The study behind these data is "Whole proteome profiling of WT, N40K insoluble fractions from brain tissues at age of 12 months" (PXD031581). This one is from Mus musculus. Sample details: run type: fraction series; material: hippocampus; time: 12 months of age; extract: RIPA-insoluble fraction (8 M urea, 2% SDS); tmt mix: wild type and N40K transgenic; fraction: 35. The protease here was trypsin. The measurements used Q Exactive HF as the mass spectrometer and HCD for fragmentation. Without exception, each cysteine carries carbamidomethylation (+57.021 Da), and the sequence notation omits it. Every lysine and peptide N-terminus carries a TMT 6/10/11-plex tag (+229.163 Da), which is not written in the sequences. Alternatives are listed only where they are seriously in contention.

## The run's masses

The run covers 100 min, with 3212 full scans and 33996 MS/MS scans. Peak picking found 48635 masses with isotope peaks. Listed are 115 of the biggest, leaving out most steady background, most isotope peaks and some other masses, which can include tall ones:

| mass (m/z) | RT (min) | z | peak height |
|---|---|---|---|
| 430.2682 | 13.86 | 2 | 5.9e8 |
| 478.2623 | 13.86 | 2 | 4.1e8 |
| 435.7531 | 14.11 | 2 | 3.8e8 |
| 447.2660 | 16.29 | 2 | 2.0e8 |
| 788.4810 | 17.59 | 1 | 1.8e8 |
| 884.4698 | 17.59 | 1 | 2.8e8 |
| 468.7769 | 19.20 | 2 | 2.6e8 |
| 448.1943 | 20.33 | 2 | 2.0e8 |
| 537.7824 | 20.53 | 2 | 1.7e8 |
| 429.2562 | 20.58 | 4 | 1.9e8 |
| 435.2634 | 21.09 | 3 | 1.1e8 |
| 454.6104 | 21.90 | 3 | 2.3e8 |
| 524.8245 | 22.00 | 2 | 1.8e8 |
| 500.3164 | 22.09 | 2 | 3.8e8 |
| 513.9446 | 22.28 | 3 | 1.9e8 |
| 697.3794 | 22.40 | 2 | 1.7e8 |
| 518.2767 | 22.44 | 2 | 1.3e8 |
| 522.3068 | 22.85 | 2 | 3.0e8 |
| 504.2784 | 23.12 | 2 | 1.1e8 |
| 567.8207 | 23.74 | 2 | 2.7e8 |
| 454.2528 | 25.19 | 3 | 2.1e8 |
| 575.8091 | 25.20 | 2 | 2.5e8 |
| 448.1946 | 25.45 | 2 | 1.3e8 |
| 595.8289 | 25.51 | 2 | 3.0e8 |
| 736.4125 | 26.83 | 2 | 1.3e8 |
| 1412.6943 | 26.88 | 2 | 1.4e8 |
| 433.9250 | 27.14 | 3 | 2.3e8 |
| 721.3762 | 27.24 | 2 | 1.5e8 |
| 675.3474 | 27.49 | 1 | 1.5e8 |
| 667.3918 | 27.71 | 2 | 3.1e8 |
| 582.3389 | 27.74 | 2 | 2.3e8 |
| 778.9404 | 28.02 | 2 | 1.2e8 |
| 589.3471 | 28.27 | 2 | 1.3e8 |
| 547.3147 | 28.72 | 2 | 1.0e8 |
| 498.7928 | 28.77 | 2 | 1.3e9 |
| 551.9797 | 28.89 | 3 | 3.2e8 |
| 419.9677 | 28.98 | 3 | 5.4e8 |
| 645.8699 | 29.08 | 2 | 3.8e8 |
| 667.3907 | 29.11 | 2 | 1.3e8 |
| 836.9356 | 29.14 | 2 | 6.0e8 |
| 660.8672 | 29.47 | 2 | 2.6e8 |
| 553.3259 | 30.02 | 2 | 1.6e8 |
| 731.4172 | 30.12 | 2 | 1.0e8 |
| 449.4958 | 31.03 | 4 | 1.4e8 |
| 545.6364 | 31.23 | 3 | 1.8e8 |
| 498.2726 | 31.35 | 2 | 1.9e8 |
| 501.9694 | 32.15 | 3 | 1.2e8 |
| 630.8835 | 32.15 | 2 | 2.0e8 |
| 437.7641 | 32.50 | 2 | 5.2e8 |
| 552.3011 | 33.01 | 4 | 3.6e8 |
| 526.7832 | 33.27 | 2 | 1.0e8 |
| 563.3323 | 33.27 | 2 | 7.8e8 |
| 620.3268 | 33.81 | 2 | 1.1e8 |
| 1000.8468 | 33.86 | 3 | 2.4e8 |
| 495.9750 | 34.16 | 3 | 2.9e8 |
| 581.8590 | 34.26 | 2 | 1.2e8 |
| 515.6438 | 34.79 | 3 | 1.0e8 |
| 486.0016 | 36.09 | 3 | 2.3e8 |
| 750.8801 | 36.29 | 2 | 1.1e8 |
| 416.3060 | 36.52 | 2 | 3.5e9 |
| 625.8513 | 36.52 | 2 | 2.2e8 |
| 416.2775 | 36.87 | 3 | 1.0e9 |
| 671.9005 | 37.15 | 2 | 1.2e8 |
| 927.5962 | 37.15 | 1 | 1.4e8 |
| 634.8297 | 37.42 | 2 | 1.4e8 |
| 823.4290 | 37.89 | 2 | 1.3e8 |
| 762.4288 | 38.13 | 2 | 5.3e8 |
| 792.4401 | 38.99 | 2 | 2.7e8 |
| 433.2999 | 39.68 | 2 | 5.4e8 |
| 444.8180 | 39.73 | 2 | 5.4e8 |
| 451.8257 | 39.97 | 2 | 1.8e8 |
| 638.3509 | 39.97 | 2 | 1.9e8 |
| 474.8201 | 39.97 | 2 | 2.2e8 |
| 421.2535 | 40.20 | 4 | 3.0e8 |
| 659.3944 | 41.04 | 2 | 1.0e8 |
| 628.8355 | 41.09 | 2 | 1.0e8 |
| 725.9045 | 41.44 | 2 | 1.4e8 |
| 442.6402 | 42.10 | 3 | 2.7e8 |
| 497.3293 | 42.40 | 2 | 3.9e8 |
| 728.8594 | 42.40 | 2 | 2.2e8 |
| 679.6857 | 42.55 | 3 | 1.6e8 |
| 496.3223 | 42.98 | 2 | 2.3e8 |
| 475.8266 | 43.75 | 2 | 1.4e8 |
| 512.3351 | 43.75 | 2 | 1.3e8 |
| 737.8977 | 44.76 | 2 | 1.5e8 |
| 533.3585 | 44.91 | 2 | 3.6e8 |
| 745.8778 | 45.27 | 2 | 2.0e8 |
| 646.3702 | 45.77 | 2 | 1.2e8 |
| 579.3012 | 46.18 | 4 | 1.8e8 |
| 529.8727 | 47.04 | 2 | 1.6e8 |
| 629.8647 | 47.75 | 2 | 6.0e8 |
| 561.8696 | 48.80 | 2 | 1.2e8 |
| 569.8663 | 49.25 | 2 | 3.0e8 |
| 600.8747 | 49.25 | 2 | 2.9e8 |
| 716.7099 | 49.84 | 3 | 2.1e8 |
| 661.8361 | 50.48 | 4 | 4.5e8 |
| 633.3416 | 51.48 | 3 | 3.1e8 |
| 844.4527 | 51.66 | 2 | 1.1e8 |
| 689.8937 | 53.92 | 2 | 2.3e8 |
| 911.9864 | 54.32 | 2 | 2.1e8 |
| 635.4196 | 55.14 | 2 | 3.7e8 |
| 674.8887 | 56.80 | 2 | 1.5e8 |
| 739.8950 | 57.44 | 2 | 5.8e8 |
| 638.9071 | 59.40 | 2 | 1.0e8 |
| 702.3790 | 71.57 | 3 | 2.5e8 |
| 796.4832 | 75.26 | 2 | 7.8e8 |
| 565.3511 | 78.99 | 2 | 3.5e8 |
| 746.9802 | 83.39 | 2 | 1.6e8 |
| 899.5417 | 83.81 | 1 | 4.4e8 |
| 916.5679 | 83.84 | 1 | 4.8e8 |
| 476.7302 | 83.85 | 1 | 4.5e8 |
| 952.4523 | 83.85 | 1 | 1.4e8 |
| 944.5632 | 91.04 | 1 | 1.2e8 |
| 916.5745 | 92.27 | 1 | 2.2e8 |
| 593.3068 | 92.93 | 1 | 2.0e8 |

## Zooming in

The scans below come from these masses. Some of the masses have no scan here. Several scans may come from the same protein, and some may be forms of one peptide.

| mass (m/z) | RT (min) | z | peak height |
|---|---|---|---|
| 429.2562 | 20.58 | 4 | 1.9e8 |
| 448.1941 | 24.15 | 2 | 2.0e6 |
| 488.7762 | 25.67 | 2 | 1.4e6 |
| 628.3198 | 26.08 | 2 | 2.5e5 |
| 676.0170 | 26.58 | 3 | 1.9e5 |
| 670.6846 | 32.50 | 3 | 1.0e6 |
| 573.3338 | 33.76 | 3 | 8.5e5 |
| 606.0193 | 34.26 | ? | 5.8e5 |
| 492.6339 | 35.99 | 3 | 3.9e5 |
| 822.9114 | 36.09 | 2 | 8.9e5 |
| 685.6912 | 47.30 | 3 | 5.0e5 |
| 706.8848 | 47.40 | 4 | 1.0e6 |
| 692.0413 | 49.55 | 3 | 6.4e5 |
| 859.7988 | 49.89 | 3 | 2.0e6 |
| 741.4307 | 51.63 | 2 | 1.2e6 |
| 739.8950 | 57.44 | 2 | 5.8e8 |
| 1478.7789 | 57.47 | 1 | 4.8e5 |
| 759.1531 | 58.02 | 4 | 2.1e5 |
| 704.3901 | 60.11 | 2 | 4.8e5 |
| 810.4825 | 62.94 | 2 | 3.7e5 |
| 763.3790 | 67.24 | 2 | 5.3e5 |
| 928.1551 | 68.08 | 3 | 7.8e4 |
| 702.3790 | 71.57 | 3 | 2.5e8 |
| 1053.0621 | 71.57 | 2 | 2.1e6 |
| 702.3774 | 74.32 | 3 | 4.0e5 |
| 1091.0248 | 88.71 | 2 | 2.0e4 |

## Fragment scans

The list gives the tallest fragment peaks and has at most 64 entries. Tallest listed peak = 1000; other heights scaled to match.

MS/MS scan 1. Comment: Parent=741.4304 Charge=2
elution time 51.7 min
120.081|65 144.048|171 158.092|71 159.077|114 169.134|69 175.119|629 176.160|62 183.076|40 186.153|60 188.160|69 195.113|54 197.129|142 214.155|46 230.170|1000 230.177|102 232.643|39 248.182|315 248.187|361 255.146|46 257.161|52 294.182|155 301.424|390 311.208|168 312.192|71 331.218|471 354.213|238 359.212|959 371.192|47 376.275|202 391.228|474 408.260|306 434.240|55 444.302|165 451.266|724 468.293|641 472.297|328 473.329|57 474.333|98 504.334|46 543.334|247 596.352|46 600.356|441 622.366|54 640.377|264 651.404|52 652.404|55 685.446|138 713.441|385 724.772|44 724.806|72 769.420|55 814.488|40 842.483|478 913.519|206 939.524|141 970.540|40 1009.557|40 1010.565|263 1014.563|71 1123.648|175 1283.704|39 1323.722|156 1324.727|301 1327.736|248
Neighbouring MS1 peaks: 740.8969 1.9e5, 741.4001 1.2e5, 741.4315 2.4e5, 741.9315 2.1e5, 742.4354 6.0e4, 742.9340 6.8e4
Possible sequences: {"EIAGLEATPPVR": "99%"}
Source protein: Inactive tyrosine-protein kinase PEAK1 (Peak1, Q69Z38)
Labelled peaks:
mz,ion
175.12,y1
468.29,y4
640.38,y6
769.42,y7
939.52,y9
1010.57,y10
1123.65,y11
359.21,b1
472.30,b2
543.33,b3
600.36,b4
713.44,b5
842.48,b6
913.52,b7
1014.56,b8
158.09,y1-NH3
257.16,y2-NH3
354.21,y3-NH3
451.27,y4-NH3
622.37,y6-H2O
331.22,a1
444.30,a2
685.45,a5
814.49,a6
169.13,internal PV-CO
195.11,internal PP
197.13,internal PV
294.18,internal PPV
371.19,internal AGLE
230.17,intact tag

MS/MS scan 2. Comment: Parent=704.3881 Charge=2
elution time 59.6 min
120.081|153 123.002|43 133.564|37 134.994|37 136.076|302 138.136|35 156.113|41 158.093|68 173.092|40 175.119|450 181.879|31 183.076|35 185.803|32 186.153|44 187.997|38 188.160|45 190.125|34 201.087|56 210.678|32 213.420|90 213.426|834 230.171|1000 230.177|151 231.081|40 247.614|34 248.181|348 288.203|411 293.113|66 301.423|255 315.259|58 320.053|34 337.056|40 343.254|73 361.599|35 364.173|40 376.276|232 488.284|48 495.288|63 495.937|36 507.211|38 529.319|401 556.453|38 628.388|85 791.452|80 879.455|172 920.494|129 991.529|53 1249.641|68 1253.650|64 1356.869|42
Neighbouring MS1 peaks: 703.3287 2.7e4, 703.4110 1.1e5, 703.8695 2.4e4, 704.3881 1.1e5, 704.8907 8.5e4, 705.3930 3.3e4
Possible sequences: {"LADVYQ(deam)AELR": "99%"}
Source protein: Glial fibrillary acidic protein (Gfap, P03995)
Labelled peaks:
mz,ion
175.12,y1
288.20,y2
488.28,y4
879.46,y7
343.25,b1
529.32,b3
628.39,b4
791.45,b5
920.49,b6
991.53,b7
158.09,y1-NH3
315.26,a1
507.21,internal DVYQ(deam)
136.08,immonium Y
230.17,intact tag

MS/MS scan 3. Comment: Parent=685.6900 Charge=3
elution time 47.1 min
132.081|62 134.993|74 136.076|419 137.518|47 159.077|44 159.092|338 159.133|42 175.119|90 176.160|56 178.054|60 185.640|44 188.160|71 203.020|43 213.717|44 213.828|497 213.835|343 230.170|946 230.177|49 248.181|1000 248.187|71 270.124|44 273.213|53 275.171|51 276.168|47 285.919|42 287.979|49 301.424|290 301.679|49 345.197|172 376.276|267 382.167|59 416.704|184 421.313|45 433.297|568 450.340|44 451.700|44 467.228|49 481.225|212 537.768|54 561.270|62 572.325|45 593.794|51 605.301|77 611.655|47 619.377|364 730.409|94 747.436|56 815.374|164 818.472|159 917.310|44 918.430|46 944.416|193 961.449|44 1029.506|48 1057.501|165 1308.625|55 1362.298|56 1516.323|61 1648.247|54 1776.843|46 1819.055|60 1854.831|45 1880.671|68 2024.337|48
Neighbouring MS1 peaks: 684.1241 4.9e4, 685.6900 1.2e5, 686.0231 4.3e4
Possible sequences: {"DSERDELYAQWGK": "99%"}
Source protein: BUD13 homolog (Bud13, Q8R149)
Labelled peaks:
mz,ion
376.28,y1
433.30,y2
619.38,y3
747.44,y4
818.47,y5
345.20,b1
561.27,b3
416.70,b5++
961.45,b6
481.23,b6++
537.77,b7++
1308.63,b9
301.68,y3-NH3++
730.41,y4-NH3
815.37,b5-NH3
944.42,b6-NH3
1057.50,b7-NH3
136.08,immonium Y
159.09,immonium W
230.17,intact tag

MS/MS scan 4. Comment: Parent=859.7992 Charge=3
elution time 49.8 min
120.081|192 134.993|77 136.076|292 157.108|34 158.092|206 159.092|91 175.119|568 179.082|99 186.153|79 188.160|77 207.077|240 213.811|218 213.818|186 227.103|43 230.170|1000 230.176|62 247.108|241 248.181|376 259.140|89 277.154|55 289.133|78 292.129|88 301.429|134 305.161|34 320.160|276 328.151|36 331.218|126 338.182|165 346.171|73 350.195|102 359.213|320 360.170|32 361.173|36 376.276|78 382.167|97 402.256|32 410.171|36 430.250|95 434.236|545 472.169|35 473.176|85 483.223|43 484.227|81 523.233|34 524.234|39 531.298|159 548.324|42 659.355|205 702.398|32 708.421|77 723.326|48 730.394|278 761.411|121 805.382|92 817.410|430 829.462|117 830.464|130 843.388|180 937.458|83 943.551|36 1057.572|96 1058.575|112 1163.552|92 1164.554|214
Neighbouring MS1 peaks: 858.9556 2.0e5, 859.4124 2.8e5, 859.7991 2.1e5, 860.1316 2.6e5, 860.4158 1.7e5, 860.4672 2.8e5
Possible sequences: {"EATQAVLDKPETLSSDASTR": "99%"}
Source protein: Very long-chain specific acyl-CoA dehydrogenase, mitochondrial (Acadvl, P50544)
Labelled peaks:
mz,ion
175.12,y1
434.24,y4
723.33,y7
937.46,y9
1163.55,y11
359.21,b1
430.25,b2
531.30,b3
659.36,b4
730.39,b5
829.46,b6
1057.57,b8
157.11,y1-H2O
158.09,y1-NH3
259.14,y2-NH3
346.17,y3-NH3
331.22,a1
402.26,a2
702.40,a5
328.15,internal PET
230.17,intact tag
1058.58,b8 iso1

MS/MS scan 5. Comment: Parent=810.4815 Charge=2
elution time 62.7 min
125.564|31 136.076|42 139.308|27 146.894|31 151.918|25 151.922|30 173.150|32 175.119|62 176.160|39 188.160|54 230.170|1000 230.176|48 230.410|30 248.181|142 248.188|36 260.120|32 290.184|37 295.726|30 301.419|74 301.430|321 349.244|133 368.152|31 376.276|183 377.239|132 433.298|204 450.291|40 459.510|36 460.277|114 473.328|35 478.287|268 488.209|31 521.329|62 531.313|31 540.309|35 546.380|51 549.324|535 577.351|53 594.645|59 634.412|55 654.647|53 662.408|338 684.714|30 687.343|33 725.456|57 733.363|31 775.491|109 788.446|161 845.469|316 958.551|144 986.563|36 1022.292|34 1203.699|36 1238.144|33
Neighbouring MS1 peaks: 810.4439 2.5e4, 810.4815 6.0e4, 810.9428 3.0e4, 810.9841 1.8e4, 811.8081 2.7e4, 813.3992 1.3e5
Possible sequences: {"FTAIIGPNGSGK": "99%"}
Source protein: Structural maintenance of chromosomes protein 1A (Smc1a, Q9CU62)
Labelled peaks:
mz,ion
376.28,y1
433.30,y2
577.35,y4
788.45,y6
845.47,y7
958.55,y8
377.24,b1
478.29,b2
549.32,b3
662.41,b4
775.49,b5
460.28,b2-H2O
531.31,b3-H2O
349.24,a1
450.29,a2
521.33,a3
634.41,a4
230.17,intact tag

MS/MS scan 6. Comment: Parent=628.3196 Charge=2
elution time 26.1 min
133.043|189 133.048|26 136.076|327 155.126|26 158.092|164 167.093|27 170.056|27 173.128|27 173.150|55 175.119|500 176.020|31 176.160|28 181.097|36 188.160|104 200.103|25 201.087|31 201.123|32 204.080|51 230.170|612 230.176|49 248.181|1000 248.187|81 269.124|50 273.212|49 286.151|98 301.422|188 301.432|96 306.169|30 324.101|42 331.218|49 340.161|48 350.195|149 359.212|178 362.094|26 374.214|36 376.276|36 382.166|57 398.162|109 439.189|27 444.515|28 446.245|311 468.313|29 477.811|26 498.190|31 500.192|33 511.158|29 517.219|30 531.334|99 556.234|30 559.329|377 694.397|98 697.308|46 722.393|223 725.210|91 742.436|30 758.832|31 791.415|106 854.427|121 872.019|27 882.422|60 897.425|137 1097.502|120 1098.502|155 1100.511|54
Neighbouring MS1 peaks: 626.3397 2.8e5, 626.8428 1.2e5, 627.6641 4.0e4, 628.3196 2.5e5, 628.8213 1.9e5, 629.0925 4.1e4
Possible sequences: {"ESLYCAQR": "99%"}
Source protein: Sterol regulatory element-binding protein 2 (Srebf2, Q3U1N2)
Labelled peaks:
mz,ion
175.12,y1
374.21,y3
697.31,y5
897.43,y7
359.21,b1
446.25,b2
559.33,b3
722.39,b4
882.42,b5
158.09,y1-NH3
286.15,y2-NH3
517.22,y4-NH3
331.22,a1
531.33,a3
694.40,a4
854.43,a5
133.04,immonium C(cam)
136.08,immonium Y
230.17,intact tag

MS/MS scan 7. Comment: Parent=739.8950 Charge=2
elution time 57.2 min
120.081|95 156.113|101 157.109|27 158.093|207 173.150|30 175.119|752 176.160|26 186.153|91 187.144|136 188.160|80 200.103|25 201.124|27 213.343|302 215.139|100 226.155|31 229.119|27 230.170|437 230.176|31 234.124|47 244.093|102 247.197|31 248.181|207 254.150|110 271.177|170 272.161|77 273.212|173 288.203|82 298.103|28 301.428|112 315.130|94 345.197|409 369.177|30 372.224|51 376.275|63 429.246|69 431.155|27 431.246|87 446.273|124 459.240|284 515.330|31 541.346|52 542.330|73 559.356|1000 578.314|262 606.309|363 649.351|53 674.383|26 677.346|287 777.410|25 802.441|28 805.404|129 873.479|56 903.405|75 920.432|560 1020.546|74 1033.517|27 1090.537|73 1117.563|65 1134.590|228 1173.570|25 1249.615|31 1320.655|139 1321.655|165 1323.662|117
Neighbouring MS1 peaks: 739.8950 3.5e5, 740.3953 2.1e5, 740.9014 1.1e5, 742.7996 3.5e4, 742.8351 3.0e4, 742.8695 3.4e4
Possible sequences: {"DNFAQDLGTLR": "99%"}
Source protein: Glial fibrillary acidic protein (Gfap, P03995)
Labelled peaks:
mz,ion
175.12,y1
288.20,y2
446.27,y4
559.36,y5
674.38,y6
802.44,y7
873.48,y8
1020.55,y9
1134.59,y10
345.20,b1
459.24,b2
606.31,b3
677.35,b4
805.40,b5
920.43,b6
1033.52,b7
1090.54,b8
157.11,y1-H2O
158.09,y1-NH3
271.18,y2-NH3
372.22,y3-NH3
429.25,y4-NH3
541.35,y5-H2O
542.33,y5-NH3
1117.56,y10-NH3
903.41,b6-NH3
1173.57,b9-H2O
431.25,a2
578.31,a3
649.35,a4
777.41,a5
187.14,internal TL-CO
200.10,internal AQ
201.12,internal DL-CO
215.14,internal TL
229.12,internal DL
244.09,internal QD
254.15,internal LGT-H2O
272.16,internal LGT
315.13,internal AQD
120.08,immonium F
230.17,intact tag

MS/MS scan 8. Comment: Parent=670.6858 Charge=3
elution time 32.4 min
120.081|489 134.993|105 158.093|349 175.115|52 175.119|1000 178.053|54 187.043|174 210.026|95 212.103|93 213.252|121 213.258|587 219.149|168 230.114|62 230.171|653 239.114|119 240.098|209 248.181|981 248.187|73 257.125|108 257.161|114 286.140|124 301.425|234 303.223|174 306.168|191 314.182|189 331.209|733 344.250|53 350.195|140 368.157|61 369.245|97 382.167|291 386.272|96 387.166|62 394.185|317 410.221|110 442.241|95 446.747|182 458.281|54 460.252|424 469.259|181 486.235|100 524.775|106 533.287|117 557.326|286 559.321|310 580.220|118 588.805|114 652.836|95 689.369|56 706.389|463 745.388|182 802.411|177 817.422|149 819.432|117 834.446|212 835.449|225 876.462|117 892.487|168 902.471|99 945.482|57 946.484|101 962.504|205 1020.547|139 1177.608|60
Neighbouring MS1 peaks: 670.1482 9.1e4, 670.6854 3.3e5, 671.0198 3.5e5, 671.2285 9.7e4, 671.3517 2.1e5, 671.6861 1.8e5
Possible sequences: {"RTSMGGTQQQFVEGVR": "99%"}
Source protein: Catenin beta-1 (Ctnnb1, Q02248)
Labelled peaks:
mz,ion
175.12,y1
331.21,y3
460.25,y4
559.32,y5
706.39,y6
834.45,y7
962.50,y8
386.27,b1
819.43,b6
410.22,b6++
524.78,b8++
588.81,b9++
652.84,b10++
158.09,y1-NH3
257.16,y2-NH3
314.18,y3-NH3
442.24,y4-H2O
689.37,y6-NH3
817.42,y7-NH3
945.48,y8-NH3
557.33,b3-NH3
745.39,b5-NH3
802.41,b6-NH3
902.47,b7-H2O
212.10,internal TQ-H2O
230.11,internal TQ
257.13,internal QQ
286.14,internal VEG
486.24,internal TQQQ
120.08,immonium F
230.17,intact tag
835.45,y7 iso1

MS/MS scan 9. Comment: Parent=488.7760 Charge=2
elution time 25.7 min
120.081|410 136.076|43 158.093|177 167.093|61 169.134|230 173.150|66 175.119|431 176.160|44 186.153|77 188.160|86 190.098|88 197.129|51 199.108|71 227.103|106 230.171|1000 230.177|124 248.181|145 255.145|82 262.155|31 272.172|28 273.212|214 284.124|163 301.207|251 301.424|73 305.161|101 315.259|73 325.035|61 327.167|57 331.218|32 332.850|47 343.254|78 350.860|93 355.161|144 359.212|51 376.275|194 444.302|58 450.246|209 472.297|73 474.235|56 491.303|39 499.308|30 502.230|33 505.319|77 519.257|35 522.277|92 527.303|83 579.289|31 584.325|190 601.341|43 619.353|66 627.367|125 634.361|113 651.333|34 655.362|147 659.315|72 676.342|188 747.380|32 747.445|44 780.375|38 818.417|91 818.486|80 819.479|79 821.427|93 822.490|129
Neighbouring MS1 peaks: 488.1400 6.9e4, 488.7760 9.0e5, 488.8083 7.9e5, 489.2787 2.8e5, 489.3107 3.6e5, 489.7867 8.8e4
Possible sequences: {"APEGAFR": "99%"}
Source protein: BMS1 homolog, ribosome assembly protein (Yeast) (Bms1, Q6PGF5)
Labelled peaks:
mz,ion
175.12,y1
450.25,y4
579.29,y5
676.34,y6
301.21,b1
527.30,b3
584.33,b4
655.36,b5
158.09,y1-NH3
305.16,y2-NH3
659.32,y6-NH3
273.21,a1
499.31,a3
627.37,a5
284.12,internal PEG
355.16,internal PEGA
502.23,internal PEGAF
120.08,immonium F
230.17,intact tag

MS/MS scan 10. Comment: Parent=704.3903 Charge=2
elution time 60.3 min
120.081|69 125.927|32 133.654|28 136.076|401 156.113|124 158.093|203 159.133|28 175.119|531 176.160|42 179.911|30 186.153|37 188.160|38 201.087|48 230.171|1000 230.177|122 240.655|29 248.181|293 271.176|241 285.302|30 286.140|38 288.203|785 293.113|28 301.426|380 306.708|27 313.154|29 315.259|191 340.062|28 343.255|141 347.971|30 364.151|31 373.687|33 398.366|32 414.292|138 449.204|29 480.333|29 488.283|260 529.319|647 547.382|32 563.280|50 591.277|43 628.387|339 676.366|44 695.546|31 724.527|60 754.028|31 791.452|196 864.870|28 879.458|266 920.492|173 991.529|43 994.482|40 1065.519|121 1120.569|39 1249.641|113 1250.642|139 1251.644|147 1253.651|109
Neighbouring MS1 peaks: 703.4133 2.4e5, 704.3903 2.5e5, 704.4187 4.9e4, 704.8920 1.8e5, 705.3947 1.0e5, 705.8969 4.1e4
The same precursor as scan 2. Recurring here: that scan's b4, b5, b6, b7, y1, y2, y4 and y7.
Possible sequences: {"LADVYQ(deam)AELR": "99%"}
Source protein: Glial fibrillary acidic protein (Gfap, P03995)
Labelled peaks:
mz,ion
175.12,y1
288.20,y2
488.28,y4
879.46,y7
994.48,y8
1065.52,y9
343.26,b1
414.29,b2
529.32,b3
628.39,b4
791.45,b5
920.49,b6
991.53,b7
1120.57,b8
158.09,y1-NH3
271.18,y2-NH3
315.26,a1
201.09,internal Q(deam)A
286.14,internal ADV
293.11,internal YQ(deam)
364.15,internal YQ(deam)A
449.20,internal ADVY
136.08,immonium Y
230.17,intact tag

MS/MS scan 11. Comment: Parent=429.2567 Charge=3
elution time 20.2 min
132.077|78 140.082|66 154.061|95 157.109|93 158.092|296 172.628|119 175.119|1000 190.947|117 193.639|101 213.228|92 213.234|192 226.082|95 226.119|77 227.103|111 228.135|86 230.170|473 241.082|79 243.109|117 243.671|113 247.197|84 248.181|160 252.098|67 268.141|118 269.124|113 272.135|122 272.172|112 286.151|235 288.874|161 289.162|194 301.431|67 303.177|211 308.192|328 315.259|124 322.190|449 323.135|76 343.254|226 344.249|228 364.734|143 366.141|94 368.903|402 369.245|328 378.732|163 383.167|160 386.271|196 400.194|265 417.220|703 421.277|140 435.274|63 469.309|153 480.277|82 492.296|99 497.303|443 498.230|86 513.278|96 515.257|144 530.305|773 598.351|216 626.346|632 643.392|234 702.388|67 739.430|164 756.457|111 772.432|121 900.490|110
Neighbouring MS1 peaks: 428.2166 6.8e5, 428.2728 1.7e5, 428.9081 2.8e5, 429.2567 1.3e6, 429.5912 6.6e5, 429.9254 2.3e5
Possible sequences: {"RQELLNQR": "99%"}
Source protein: Intersectin-1 (Itsn1, Q9Z0R4)
Labelled peaks:
mz,ion
175.12,y1
303.18,y2
417.22,y3
530.31,y4
643.39,y5
772.43,y6
900.49,y7
386.27,b1
193.64,b1++
322.19,b3++
756.46,b4
378.73,b4++
435.27,b5++
492.30,b6++
157.11,y1-H2O
158.09,y1-NH3
286.15,y2-NH3
400.19,y3-NH3
513.28,y4-NH3
497.30,b2-NH3
626.35,b3-NH3
739.43,b4-NH3
228.14,internal LN
243.11,internal NQ
230.17,intact tag

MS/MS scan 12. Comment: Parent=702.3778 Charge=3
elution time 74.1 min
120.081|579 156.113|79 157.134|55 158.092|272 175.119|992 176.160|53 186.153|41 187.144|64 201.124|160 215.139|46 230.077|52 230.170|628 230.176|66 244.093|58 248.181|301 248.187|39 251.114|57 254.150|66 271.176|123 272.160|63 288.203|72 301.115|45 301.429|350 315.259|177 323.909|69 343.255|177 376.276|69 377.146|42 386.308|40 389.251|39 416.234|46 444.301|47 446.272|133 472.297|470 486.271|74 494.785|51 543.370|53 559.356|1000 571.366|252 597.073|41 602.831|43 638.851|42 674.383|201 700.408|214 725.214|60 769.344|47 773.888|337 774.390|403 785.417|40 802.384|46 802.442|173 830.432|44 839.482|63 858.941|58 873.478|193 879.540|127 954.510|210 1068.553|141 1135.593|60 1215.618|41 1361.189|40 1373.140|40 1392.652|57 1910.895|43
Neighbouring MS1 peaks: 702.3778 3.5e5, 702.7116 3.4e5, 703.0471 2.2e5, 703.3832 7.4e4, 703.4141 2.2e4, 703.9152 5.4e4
Compared with scan 7, this peptide measures about 626.34 Da heavier. The peaks in common include that scan's y1, y2, y4, y5, y6, y7 and y8.
Possible sequences: {"LEVERDNFAQDLGTLR": "99%"}
Source protein: Glial fibrillary acidic protein (Gfap, P03995)
Labelled peaks:
mz,ion
175.12,y1
288.20,y2
389.25,y3
446.27,y4
559.36,y5
674.38,y6
802.44,y7
873.48,y8
343.26,b1
472.30,b2
571.37,b3
700.41,b4
486.27,b6++
773.89,b11++
830.43,b12++
858.94,b13++
158.09,y1-NH3
271.18,y2-NH3
785.42,y7-NH3
839.48,b5-NH3
954.51,b6-NH3
1068.55,b7-NH3
1215.62,b8-NH3
315.26,a1
444.30,a2
543.37,a3
187.14,internal TL-CO
215.14,internal TL
230.08,internal DN
244.09,internal QD
254.15,internal LGT-H2O
272.16,internal LGT
377.15,internal DNF
120.08,immonium F
230.17,intact tag
774.39,b11++ iso1

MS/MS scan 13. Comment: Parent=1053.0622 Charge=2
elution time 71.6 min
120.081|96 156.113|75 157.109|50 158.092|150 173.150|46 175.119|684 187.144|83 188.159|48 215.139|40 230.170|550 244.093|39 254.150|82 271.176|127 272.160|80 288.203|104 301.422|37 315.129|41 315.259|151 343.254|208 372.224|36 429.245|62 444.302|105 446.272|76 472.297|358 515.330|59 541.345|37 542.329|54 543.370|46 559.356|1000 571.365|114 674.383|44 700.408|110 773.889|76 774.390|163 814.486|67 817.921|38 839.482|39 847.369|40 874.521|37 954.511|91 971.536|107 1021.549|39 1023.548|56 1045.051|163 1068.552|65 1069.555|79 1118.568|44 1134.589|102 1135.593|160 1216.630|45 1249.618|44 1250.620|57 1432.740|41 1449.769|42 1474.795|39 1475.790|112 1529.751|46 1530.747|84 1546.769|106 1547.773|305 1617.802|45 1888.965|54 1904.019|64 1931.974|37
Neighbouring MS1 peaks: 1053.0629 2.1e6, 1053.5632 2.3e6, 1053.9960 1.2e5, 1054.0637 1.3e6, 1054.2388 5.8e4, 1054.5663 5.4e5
Same neutral mass as scan 12, in a different charge state, but 3 min earlier. Shared peaks include scan 12's b3, b4, b11++, y1, y2, y4, y5 and y6.
Possible sequences: {"LEVERDNFAQDLGTLR": "99%"}
Source protein: Glial fibrillary acidic protein (Gfap, P03995)
Labelled peaks:
mz,ion
175.12,y1
288.20,y2
446.27,y4
559.36,y5
674.38,y6
1134.59,y10
1249.62,y11
343.25,b1
472.30,b2
571.37,b3
700.41,b4
971.54,b6
1546.77,b11
773.89,b11++
157.11,y1-H2O
158.09,y1-NH3
271.18,y2-NH3
372.22,y3-NH3
429.25,y4-NH3
541.35,y5-H2O
542.33,y5-NH3
839.48,b5-NH3
954.51,b6-NH3
1068.55,b7-NH3
1529.75,b11-NH3
315.26,a1
444.30,a2
543.37,a3
187.14,internal TL-CO
215.14,internal TL
244.09,internal QD
254.15,internal LGT-H2O
272.16,internal LGT
315.13,internal AQD
120.08,immonium F
230.17,intact tag
1069.56,b7-NH3 iso1
1250.62,y11 iso1
1530.75,b11-NH3 iso1

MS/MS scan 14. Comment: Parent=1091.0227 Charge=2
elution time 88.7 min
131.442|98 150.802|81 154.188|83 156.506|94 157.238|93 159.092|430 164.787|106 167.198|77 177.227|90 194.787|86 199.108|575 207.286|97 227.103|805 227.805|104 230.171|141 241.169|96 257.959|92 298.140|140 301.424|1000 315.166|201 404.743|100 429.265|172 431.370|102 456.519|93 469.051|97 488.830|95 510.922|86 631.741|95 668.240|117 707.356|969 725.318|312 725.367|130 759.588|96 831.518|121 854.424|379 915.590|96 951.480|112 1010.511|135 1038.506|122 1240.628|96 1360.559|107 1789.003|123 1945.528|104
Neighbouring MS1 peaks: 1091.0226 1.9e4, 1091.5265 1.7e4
Possible sequences: no confident match

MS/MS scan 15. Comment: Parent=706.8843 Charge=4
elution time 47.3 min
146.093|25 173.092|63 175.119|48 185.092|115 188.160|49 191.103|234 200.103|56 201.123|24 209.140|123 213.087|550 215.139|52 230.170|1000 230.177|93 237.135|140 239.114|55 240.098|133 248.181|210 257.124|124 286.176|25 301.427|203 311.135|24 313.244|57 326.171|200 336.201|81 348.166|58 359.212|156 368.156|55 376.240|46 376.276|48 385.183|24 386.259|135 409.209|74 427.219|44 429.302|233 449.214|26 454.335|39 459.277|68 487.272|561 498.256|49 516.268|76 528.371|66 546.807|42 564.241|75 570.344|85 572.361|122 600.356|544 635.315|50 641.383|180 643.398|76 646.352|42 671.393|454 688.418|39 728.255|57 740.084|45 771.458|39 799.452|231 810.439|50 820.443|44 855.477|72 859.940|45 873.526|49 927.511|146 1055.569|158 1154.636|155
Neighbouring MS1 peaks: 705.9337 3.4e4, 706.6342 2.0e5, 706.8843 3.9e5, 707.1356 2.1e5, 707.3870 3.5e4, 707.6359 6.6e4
Possible sequences: {"EQLAQQQVHVEM(ox)DVAKPDLTA": "90%"}
Source protein: Glial fibrillary acidic protein (Gfap, P03995)
Labelled peaks:
mz,ion
191.10,y2
516.27,y5
873.53,y6
359.21,b1
487.27,b2
600.36,b3
671.39,b4
799.45,b5
927.51,b6
1055.57,b7
1154.64,b8
646.35,b9++
173.09,y2-H2O
286.18,y3-H2O
498.26,y5-H2O
459.28,a2
572.36,a3
643.40,a4
771.46,a5
326.17,internal PDL
336.20,internal VHV
385.18,internal QQQ
427.22,internal PDLT
528.37,internal VAK
570.34,internal KPD
641.38,internal AKPD
230.17,intact tag

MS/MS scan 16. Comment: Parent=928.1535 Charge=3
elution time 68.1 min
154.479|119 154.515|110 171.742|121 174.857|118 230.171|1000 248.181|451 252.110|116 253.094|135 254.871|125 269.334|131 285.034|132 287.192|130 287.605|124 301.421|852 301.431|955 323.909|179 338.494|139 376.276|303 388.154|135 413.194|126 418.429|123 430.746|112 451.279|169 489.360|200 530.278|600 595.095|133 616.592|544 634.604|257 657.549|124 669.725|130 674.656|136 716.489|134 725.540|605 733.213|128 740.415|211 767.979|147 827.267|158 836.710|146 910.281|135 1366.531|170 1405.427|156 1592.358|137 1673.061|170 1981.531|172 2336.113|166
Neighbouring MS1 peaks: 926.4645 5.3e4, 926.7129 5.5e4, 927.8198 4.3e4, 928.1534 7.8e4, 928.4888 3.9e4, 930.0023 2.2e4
Possible sequences: {"GENPLSDEQSNHDINSVAGVLK via the M+1 peak": "75%", "GENPLSDEQSN(deam)HDINSVAGVLK": "5%"}
Source protein: SLIT-ROBO Rho GTPase-activating protein 1 (Srgap1, Q91Z69)
Labelled peaks (top candidate):
mz,ion
376.28,y1
489.36,y2
716.49,y5
287.19,b1
530.28,b3
740.42,b5
230.17,intact tag

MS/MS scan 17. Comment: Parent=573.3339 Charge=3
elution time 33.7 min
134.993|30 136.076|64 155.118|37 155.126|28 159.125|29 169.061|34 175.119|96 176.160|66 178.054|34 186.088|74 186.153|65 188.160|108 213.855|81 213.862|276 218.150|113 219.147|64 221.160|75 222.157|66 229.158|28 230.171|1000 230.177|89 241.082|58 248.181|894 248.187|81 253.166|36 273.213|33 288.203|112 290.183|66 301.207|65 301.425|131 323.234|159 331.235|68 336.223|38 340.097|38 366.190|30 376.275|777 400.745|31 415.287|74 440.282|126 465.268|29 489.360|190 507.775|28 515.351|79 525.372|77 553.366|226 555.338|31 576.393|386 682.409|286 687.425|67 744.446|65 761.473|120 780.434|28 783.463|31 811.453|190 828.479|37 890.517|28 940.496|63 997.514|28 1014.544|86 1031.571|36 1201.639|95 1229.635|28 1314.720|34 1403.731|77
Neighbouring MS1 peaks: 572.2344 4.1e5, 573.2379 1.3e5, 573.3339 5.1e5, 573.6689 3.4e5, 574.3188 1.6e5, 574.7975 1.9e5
Possible sequences: {"ARLEEEGQSLK": "99%"}
Source protein: Glial fibrillary acidic protein (Gfap, P03995)
Labelled peaks:
mz,ion
376.28,y1
489.36,y2
576.39,y3
761.47,y5
890.52,y6
301.21,b1
229.16,b2++
828.48,b5
1014.54,b7
507.78,b7++
1229.64,b9
687.43,y4-NH3
744.45,y5-NH3
440.28,b2-NH3
553.37,b3-NH3
682.41,b4-NH3
811.45,b5-NH3
940.50,b6-NH3
997.51,b7-NH3
273.21,a1
1201.64,a9
230.17,intact tag

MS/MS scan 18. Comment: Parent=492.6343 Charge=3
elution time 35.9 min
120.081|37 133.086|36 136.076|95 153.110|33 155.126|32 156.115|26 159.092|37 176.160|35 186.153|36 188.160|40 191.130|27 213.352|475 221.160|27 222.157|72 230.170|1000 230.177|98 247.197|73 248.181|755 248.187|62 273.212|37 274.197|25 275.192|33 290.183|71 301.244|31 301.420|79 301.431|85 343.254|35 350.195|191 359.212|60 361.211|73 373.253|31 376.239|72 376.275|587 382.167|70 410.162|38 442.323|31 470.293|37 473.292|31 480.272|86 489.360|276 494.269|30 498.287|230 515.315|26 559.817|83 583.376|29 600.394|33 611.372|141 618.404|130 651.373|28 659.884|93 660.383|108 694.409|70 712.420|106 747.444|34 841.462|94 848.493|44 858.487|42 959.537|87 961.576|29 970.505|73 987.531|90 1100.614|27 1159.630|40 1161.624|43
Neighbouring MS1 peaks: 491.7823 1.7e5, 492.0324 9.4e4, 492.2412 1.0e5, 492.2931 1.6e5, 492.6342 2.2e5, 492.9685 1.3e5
Possible sequences: {"ERLTEELK": "99%"}
Source protein: Structural maintenance of chromosomes protein 1A (Smc1a, Q9CU62)
Labelled peaks:
mz,ion
376.28,y1
489.36,y2
618.40,y3
747.44,y4
848.49,y5
961.58,y6
359.21,b1
515.32,b2
858.49,b5
987.53,b6
494.27,b6++
1100.61,b7
600.39,y3-H2O
498.29,b2-NH3
611.37,b3-NH3
712.42,b4-NH3
841.46,b5-NH3
970.51,b6-NH3
959.54,a6
230.17,intact tag

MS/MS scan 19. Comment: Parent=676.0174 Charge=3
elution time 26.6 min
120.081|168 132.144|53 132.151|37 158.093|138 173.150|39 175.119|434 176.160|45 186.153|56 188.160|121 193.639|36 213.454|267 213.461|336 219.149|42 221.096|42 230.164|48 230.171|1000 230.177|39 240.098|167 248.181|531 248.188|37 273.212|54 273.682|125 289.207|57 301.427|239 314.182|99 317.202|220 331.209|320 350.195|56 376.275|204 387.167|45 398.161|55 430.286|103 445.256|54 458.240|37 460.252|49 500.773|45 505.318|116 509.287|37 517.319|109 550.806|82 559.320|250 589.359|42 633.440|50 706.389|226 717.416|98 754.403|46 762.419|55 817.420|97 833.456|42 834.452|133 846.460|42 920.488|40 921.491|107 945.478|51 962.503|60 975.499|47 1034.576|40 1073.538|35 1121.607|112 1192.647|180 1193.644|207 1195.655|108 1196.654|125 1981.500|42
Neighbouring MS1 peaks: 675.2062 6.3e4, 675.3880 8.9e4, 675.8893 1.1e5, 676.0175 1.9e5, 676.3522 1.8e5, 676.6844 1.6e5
Against scan 8, this peptide measures about 15.99 Da heavier. Recurring here: that scan's y1, y3, y4, y5, y6, y7 and y8.
Possible sequences: {"RTSM(ox)GGTQQQFVEGVR": "99%"}
Source protein: Catenin beta-1 (Ctnnb1, Q02248)
Labelled peaks:
mz,ion
175.12,y1
331.21,y3
460.25,y4
559.32,y5
706.39,y6
834.45,y7
962.50,y8
193.64,b1++
158.09,y1-NH3
314.18,y3-NH3
945.48,y8-NH3
1073.54,y9-NH3
817.42,b6-H2O
120.08,immonium F
230.17,intact tag
Likely also present: SLSAQEEK/2 at m/z 675.39, with y1 376.28, b2 430.29, y2 505.32, b3 517.32, y4 762.42, y5 833.46, y6 920.49

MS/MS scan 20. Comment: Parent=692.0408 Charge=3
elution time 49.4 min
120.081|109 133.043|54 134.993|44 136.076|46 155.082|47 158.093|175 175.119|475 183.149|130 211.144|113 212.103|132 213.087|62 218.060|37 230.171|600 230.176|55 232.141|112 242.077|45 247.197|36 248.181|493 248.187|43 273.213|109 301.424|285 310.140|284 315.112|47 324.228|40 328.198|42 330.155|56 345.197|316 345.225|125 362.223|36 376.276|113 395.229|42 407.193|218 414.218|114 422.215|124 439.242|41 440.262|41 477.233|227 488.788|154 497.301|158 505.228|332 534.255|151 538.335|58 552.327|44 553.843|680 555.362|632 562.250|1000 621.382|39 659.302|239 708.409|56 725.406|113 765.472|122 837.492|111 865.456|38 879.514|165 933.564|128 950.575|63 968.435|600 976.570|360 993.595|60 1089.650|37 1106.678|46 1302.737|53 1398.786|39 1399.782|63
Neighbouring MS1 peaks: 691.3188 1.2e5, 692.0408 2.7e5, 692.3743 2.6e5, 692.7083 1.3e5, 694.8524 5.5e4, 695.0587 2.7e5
Possible sequences: {"DCGPPPDIPNARPILGR": "99%"}
Source protein: Complement decay-accelerating factor, GPI-anchored (Cd55, Q61475) (or a close relative)
Labelled peaks:
mz,ion
175.12,y1
232.14,y2
345.23,y3
555.36,y5
993.60,y9
497.30,y9++
1106.68,y10
553.84,y10++
708.41,y13++
345.20,b1
505.23,b2
562.25,b3
659.30,b4
968.44,b7
865.46,b14++
158.09,y1-NH3
328.20,y3-NH3
538.34,y5-NH3
765.47,y7-NH3
879.51,y8-NH3
440.26,y8-NH3++
976.57,y9-NH3
488.79,y9-NH3++
1089.65,y10-NH3
1398.79,y13-NH3
477.23,a2
534.26,a3
155.08,internal GP
183.15,internal IP-CO
211.14,internal IP
212.10,internal PN
213.09,internal PD
218.06,internal CG
310.14,internal PPD
315.11,internal CGP
324.23,internal PIL
407.19,internal PPPD
439.24,internal PNAR
133.04,immonium C(cam)
230.17,intact tag
1399.78,y13-NH3 iso1

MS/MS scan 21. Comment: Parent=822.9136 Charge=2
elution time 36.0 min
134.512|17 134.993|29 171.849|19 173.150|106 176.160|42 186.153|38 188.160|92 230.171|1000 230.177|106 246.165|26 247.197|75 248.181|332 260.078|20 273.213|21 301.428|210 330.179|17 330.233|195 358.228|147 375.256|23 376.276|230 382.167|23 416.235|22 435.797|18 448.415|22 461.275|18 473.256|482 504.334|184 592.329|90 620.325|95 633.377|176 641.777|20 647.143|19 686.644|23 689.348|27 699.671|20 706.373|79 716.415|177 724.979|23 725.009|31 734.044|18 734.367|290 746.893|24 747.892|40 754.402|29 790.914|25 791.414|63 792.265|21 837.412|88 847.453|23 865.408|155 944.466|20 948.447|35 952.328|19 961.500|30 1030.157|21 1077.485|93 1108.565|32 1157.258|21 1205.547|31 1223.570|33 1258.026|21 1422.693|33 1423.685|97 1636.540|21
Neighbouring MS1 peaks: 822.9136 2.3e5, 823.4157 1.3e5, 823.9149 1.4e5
Possible sequences: {"QDFNMM(ox)EQK": "98%"}
Source protein: Alpha-adducin (Add1, Q9QYC0)
Labelled peaks:
mz,ion
376.28,y1
504.33,y2
633.38,y3
358.23,b1
473.26,b2
620.33,b3
734.37,b4
865.41,b5
716.42,y4-CH4SO
847.45,y5-CH4SO
961.50,y6-CH4SO
1108.57,y7-CH4SO
948.45,b6-CH4SO
1077.49,b7-CH4SO
1205.55,b8-CH4SO
330.23,a1
592.33,a3
706.37,a4
837.41,a5
790.91,precursor-CH4SO++
230.17,intact tag

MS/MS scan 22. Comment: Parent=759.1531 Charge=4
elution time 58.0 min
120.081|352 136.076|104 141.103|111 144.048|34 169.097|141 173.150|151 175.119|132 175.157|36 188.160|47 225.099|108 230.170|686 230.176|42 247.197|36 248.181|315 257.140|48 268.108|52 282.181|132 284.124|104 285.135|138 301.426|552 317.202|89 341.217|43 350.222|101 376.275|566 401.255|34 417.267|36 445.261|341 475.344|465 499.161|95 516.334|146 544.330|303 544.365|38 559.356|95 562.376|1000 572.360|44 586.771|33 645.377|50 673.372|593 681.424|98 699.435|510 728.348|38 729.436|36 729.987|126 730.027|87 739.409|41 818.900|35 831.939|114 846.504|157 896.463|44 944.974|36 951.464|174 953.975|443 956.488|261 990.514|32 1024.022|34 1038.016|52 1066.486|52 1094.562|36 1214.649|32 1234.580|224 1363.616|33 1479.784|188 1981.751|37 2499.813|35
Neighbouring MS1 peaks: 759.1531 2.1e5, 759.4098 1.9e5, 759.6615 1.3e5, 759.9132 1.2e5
Possible sequences: {"SQVEPADYKADEDPALFHSVK": "90%"}
Source protein: Phosphatidylinositol transfer protein beta isoform (Pitpnb, P53811)
Labelled peaks:
mz,ion
376.28,y1
475.34,y2
562.38,y3
699.44,y4
350.22,y4++
846.50,y5
317.20,b1
445.26,b2
544.33,b3
673.37,b4
956.49,b7
831.94,b11++
896.46,b12++
953.98,b13++
1038.02,b15++
1094.56,b16++
544.37,y3-H2O
681.42,y4-H2O
341.22,y4-H2O++
944.97,b13-H2O++
417.27,a2
516.33,a3
645.38,a4
141.10,internal PA-CO
169.10,internal PA
225.10,internal HS
257.14,internal FH-CO
282.18,internal PAL
284.12,internal PAD
285.14,internal FH
120.08,immonium F
136.08,immonium Y
230.17,intact tag

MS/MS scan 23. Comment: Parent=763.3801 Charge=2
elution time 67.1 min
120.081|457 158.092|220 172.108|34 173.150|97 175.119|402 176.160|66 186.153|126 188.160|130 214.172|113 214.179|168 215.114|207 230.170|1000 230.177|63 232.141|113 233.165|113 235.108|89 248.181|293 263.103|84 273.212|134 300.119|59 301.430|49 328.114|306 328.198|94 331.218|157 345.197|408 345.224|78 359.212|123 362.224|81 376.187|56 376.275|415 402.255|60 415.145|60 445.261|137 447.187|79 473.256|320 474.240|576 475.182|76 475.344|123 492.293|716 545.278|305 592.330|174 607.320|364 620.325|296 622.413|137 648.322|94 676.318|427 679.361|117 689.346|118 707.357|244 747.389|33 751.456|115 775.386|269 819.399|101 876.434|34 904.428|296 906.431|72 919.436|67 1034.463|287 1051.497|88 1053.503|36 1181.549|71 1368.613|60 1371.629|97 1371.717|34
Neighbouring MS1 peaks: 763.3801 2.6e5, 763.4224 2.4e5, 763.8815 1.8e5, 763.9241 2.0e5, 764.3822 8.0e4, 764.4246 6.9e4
Possible sequences: {"DQFSPDDFLGR": "99%"}
Source protein: Intersectin-1 (Itsn1, Q9Z0R4) (or a close relative)
Labelled peaks:
mz,ion
175.12,y1
232.14,y2
345.22,y3
492.29,y4
607.32,y5
819.40,y7
906.43,y8
1053.50,y9
345.20,b1
473.26,b2
620.33,b3
707.36,b4
919.44,b6
1034.46,b7
158.09,y1-NH3
215.11,y2-NH3
328.20,y3-NH3
689.35,b4-H2O
445.26,a2
592.33,a3
679.36,a4
235.11,internal FS
263.10,internal DF
300.12,internal SPD
328.11,internal PDD
376.19,internal DFL
415.15,internal SPDD
447.19,internal FSPD
475.18,internal PDDF
120.08,immonium F
230.17,intact tag
Likely also present: EDAMVEFVK/2 at m/z 763.42, with y1 376.28, b2 474.24, y2 475.34, b3 545.28, y3 622.41, b4 676.32, y4 751.46, b5 775.39, b6 904.43, b7 1051.50

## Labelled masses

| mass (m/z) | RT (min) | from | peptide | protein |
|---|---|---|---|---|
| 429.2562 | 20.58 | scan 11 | RQELLNQR | Itsn1 |
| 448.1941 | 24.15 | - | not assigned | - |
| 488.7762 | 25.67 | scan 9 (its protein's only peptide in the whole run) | APEGAFR | Bms1 (rests on one peptide) |
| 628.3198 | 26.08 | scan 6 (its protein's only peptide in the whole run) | ESLYCAQR | Srebf2 (rests on one peptide) |
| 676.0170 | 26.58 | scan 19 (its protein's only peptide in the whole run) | RTSM(ox)GGTQQQFVEGVR | Ctnnb1 (rests on one peptide) |
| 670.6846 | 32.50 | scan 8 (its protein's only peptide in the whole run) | RTSMGGTQQQFVEGVR | Ctnnb1 (rests on one peptide) |
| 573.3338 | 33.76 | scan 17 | ARLEEEGQSLK | Gfap |
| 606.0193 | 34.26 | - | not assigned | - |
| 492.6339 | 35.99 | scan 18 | ERLTEELK | Smc1a |
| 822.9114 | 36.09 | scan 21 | QDFNMM(ox)EQK | Add1 |
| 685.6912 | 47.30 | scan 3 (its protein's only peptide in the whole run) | DSERDELYAQWGK | Bud13 (rests on one peptide) |
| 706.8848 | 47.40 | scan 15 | EQLAQQQVHVEM(ox)DVAKPDLTA | Gfap |
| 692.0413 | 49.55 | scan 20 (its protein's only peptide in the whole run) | DCGPPPDIPNARPILGR | Cd55 (or a close relative) (rests on one peptide) |
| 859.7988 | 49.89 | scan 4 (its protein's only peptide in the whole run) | EATQAVLDKPETLSSDASTR | Acadvl (rests on one peptide) |
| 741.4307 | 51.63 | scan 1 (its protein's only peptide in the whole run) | EIAGLEATPPVR | Peak1 (rests on one peptide) |
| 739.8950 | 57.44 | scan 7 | DNFAQDLGTLR | Gfap |
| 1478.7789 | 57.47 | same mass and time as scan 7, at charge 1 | DNFAQDLGTLR | Gfap |
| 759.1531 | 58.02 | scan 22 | SQVEPADYKADEDPALFHSVK | Pitpnb |
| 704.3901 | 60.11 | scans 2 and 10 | LADVYQ(deam)AELR | Gfap |
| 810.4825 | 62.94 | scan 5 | FTAIIGPNGSGK | Smc1a |
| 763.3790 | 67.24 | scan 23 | DQFSPDDFLGR | Itsn1 (or a close relative) |
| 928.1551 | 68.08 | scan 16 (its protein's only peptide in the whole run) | GENPLSDEQSNHDINSVAGVLK via the M+1 peak (uncertain) | Srgap1 (rests on one peptide) |
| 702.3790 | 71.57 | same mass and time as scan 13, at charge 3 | LEVERDNFAQDLGTLR | Gfap |
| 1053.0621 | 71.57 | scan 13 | LEVERDNFAQDLGTLR | Gfap |
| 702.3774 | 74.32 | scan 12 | LEVERDNFAQDLGTLR | Gfap |
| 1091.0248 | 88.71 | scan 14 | not assigned | - |

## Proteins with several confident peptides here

- Scans 2, 7, 10, 12, 13, 15 and 17: 5 peptides of Glial fibrillary acidic protein (Gfap, P03995). These scans cover residues 109-118, 134-149, 210-230 and 326-336 of its 430 residues.
- Scans 5 and 18: 2 peptides of Structural maintenance of chromosomes protein 1A (Smc1a, Q9CU62). These scans cover residues 27-38 and 679-686 of its 1233 residues.
- Scans 11 and 23: 2 peptides of Intersectin-1 (Itsn1, Q9Z0R4). These scans cover residues 453-460 and 1660-1670 of its 1714 residues. 1 of the peptides could also come from a close relative.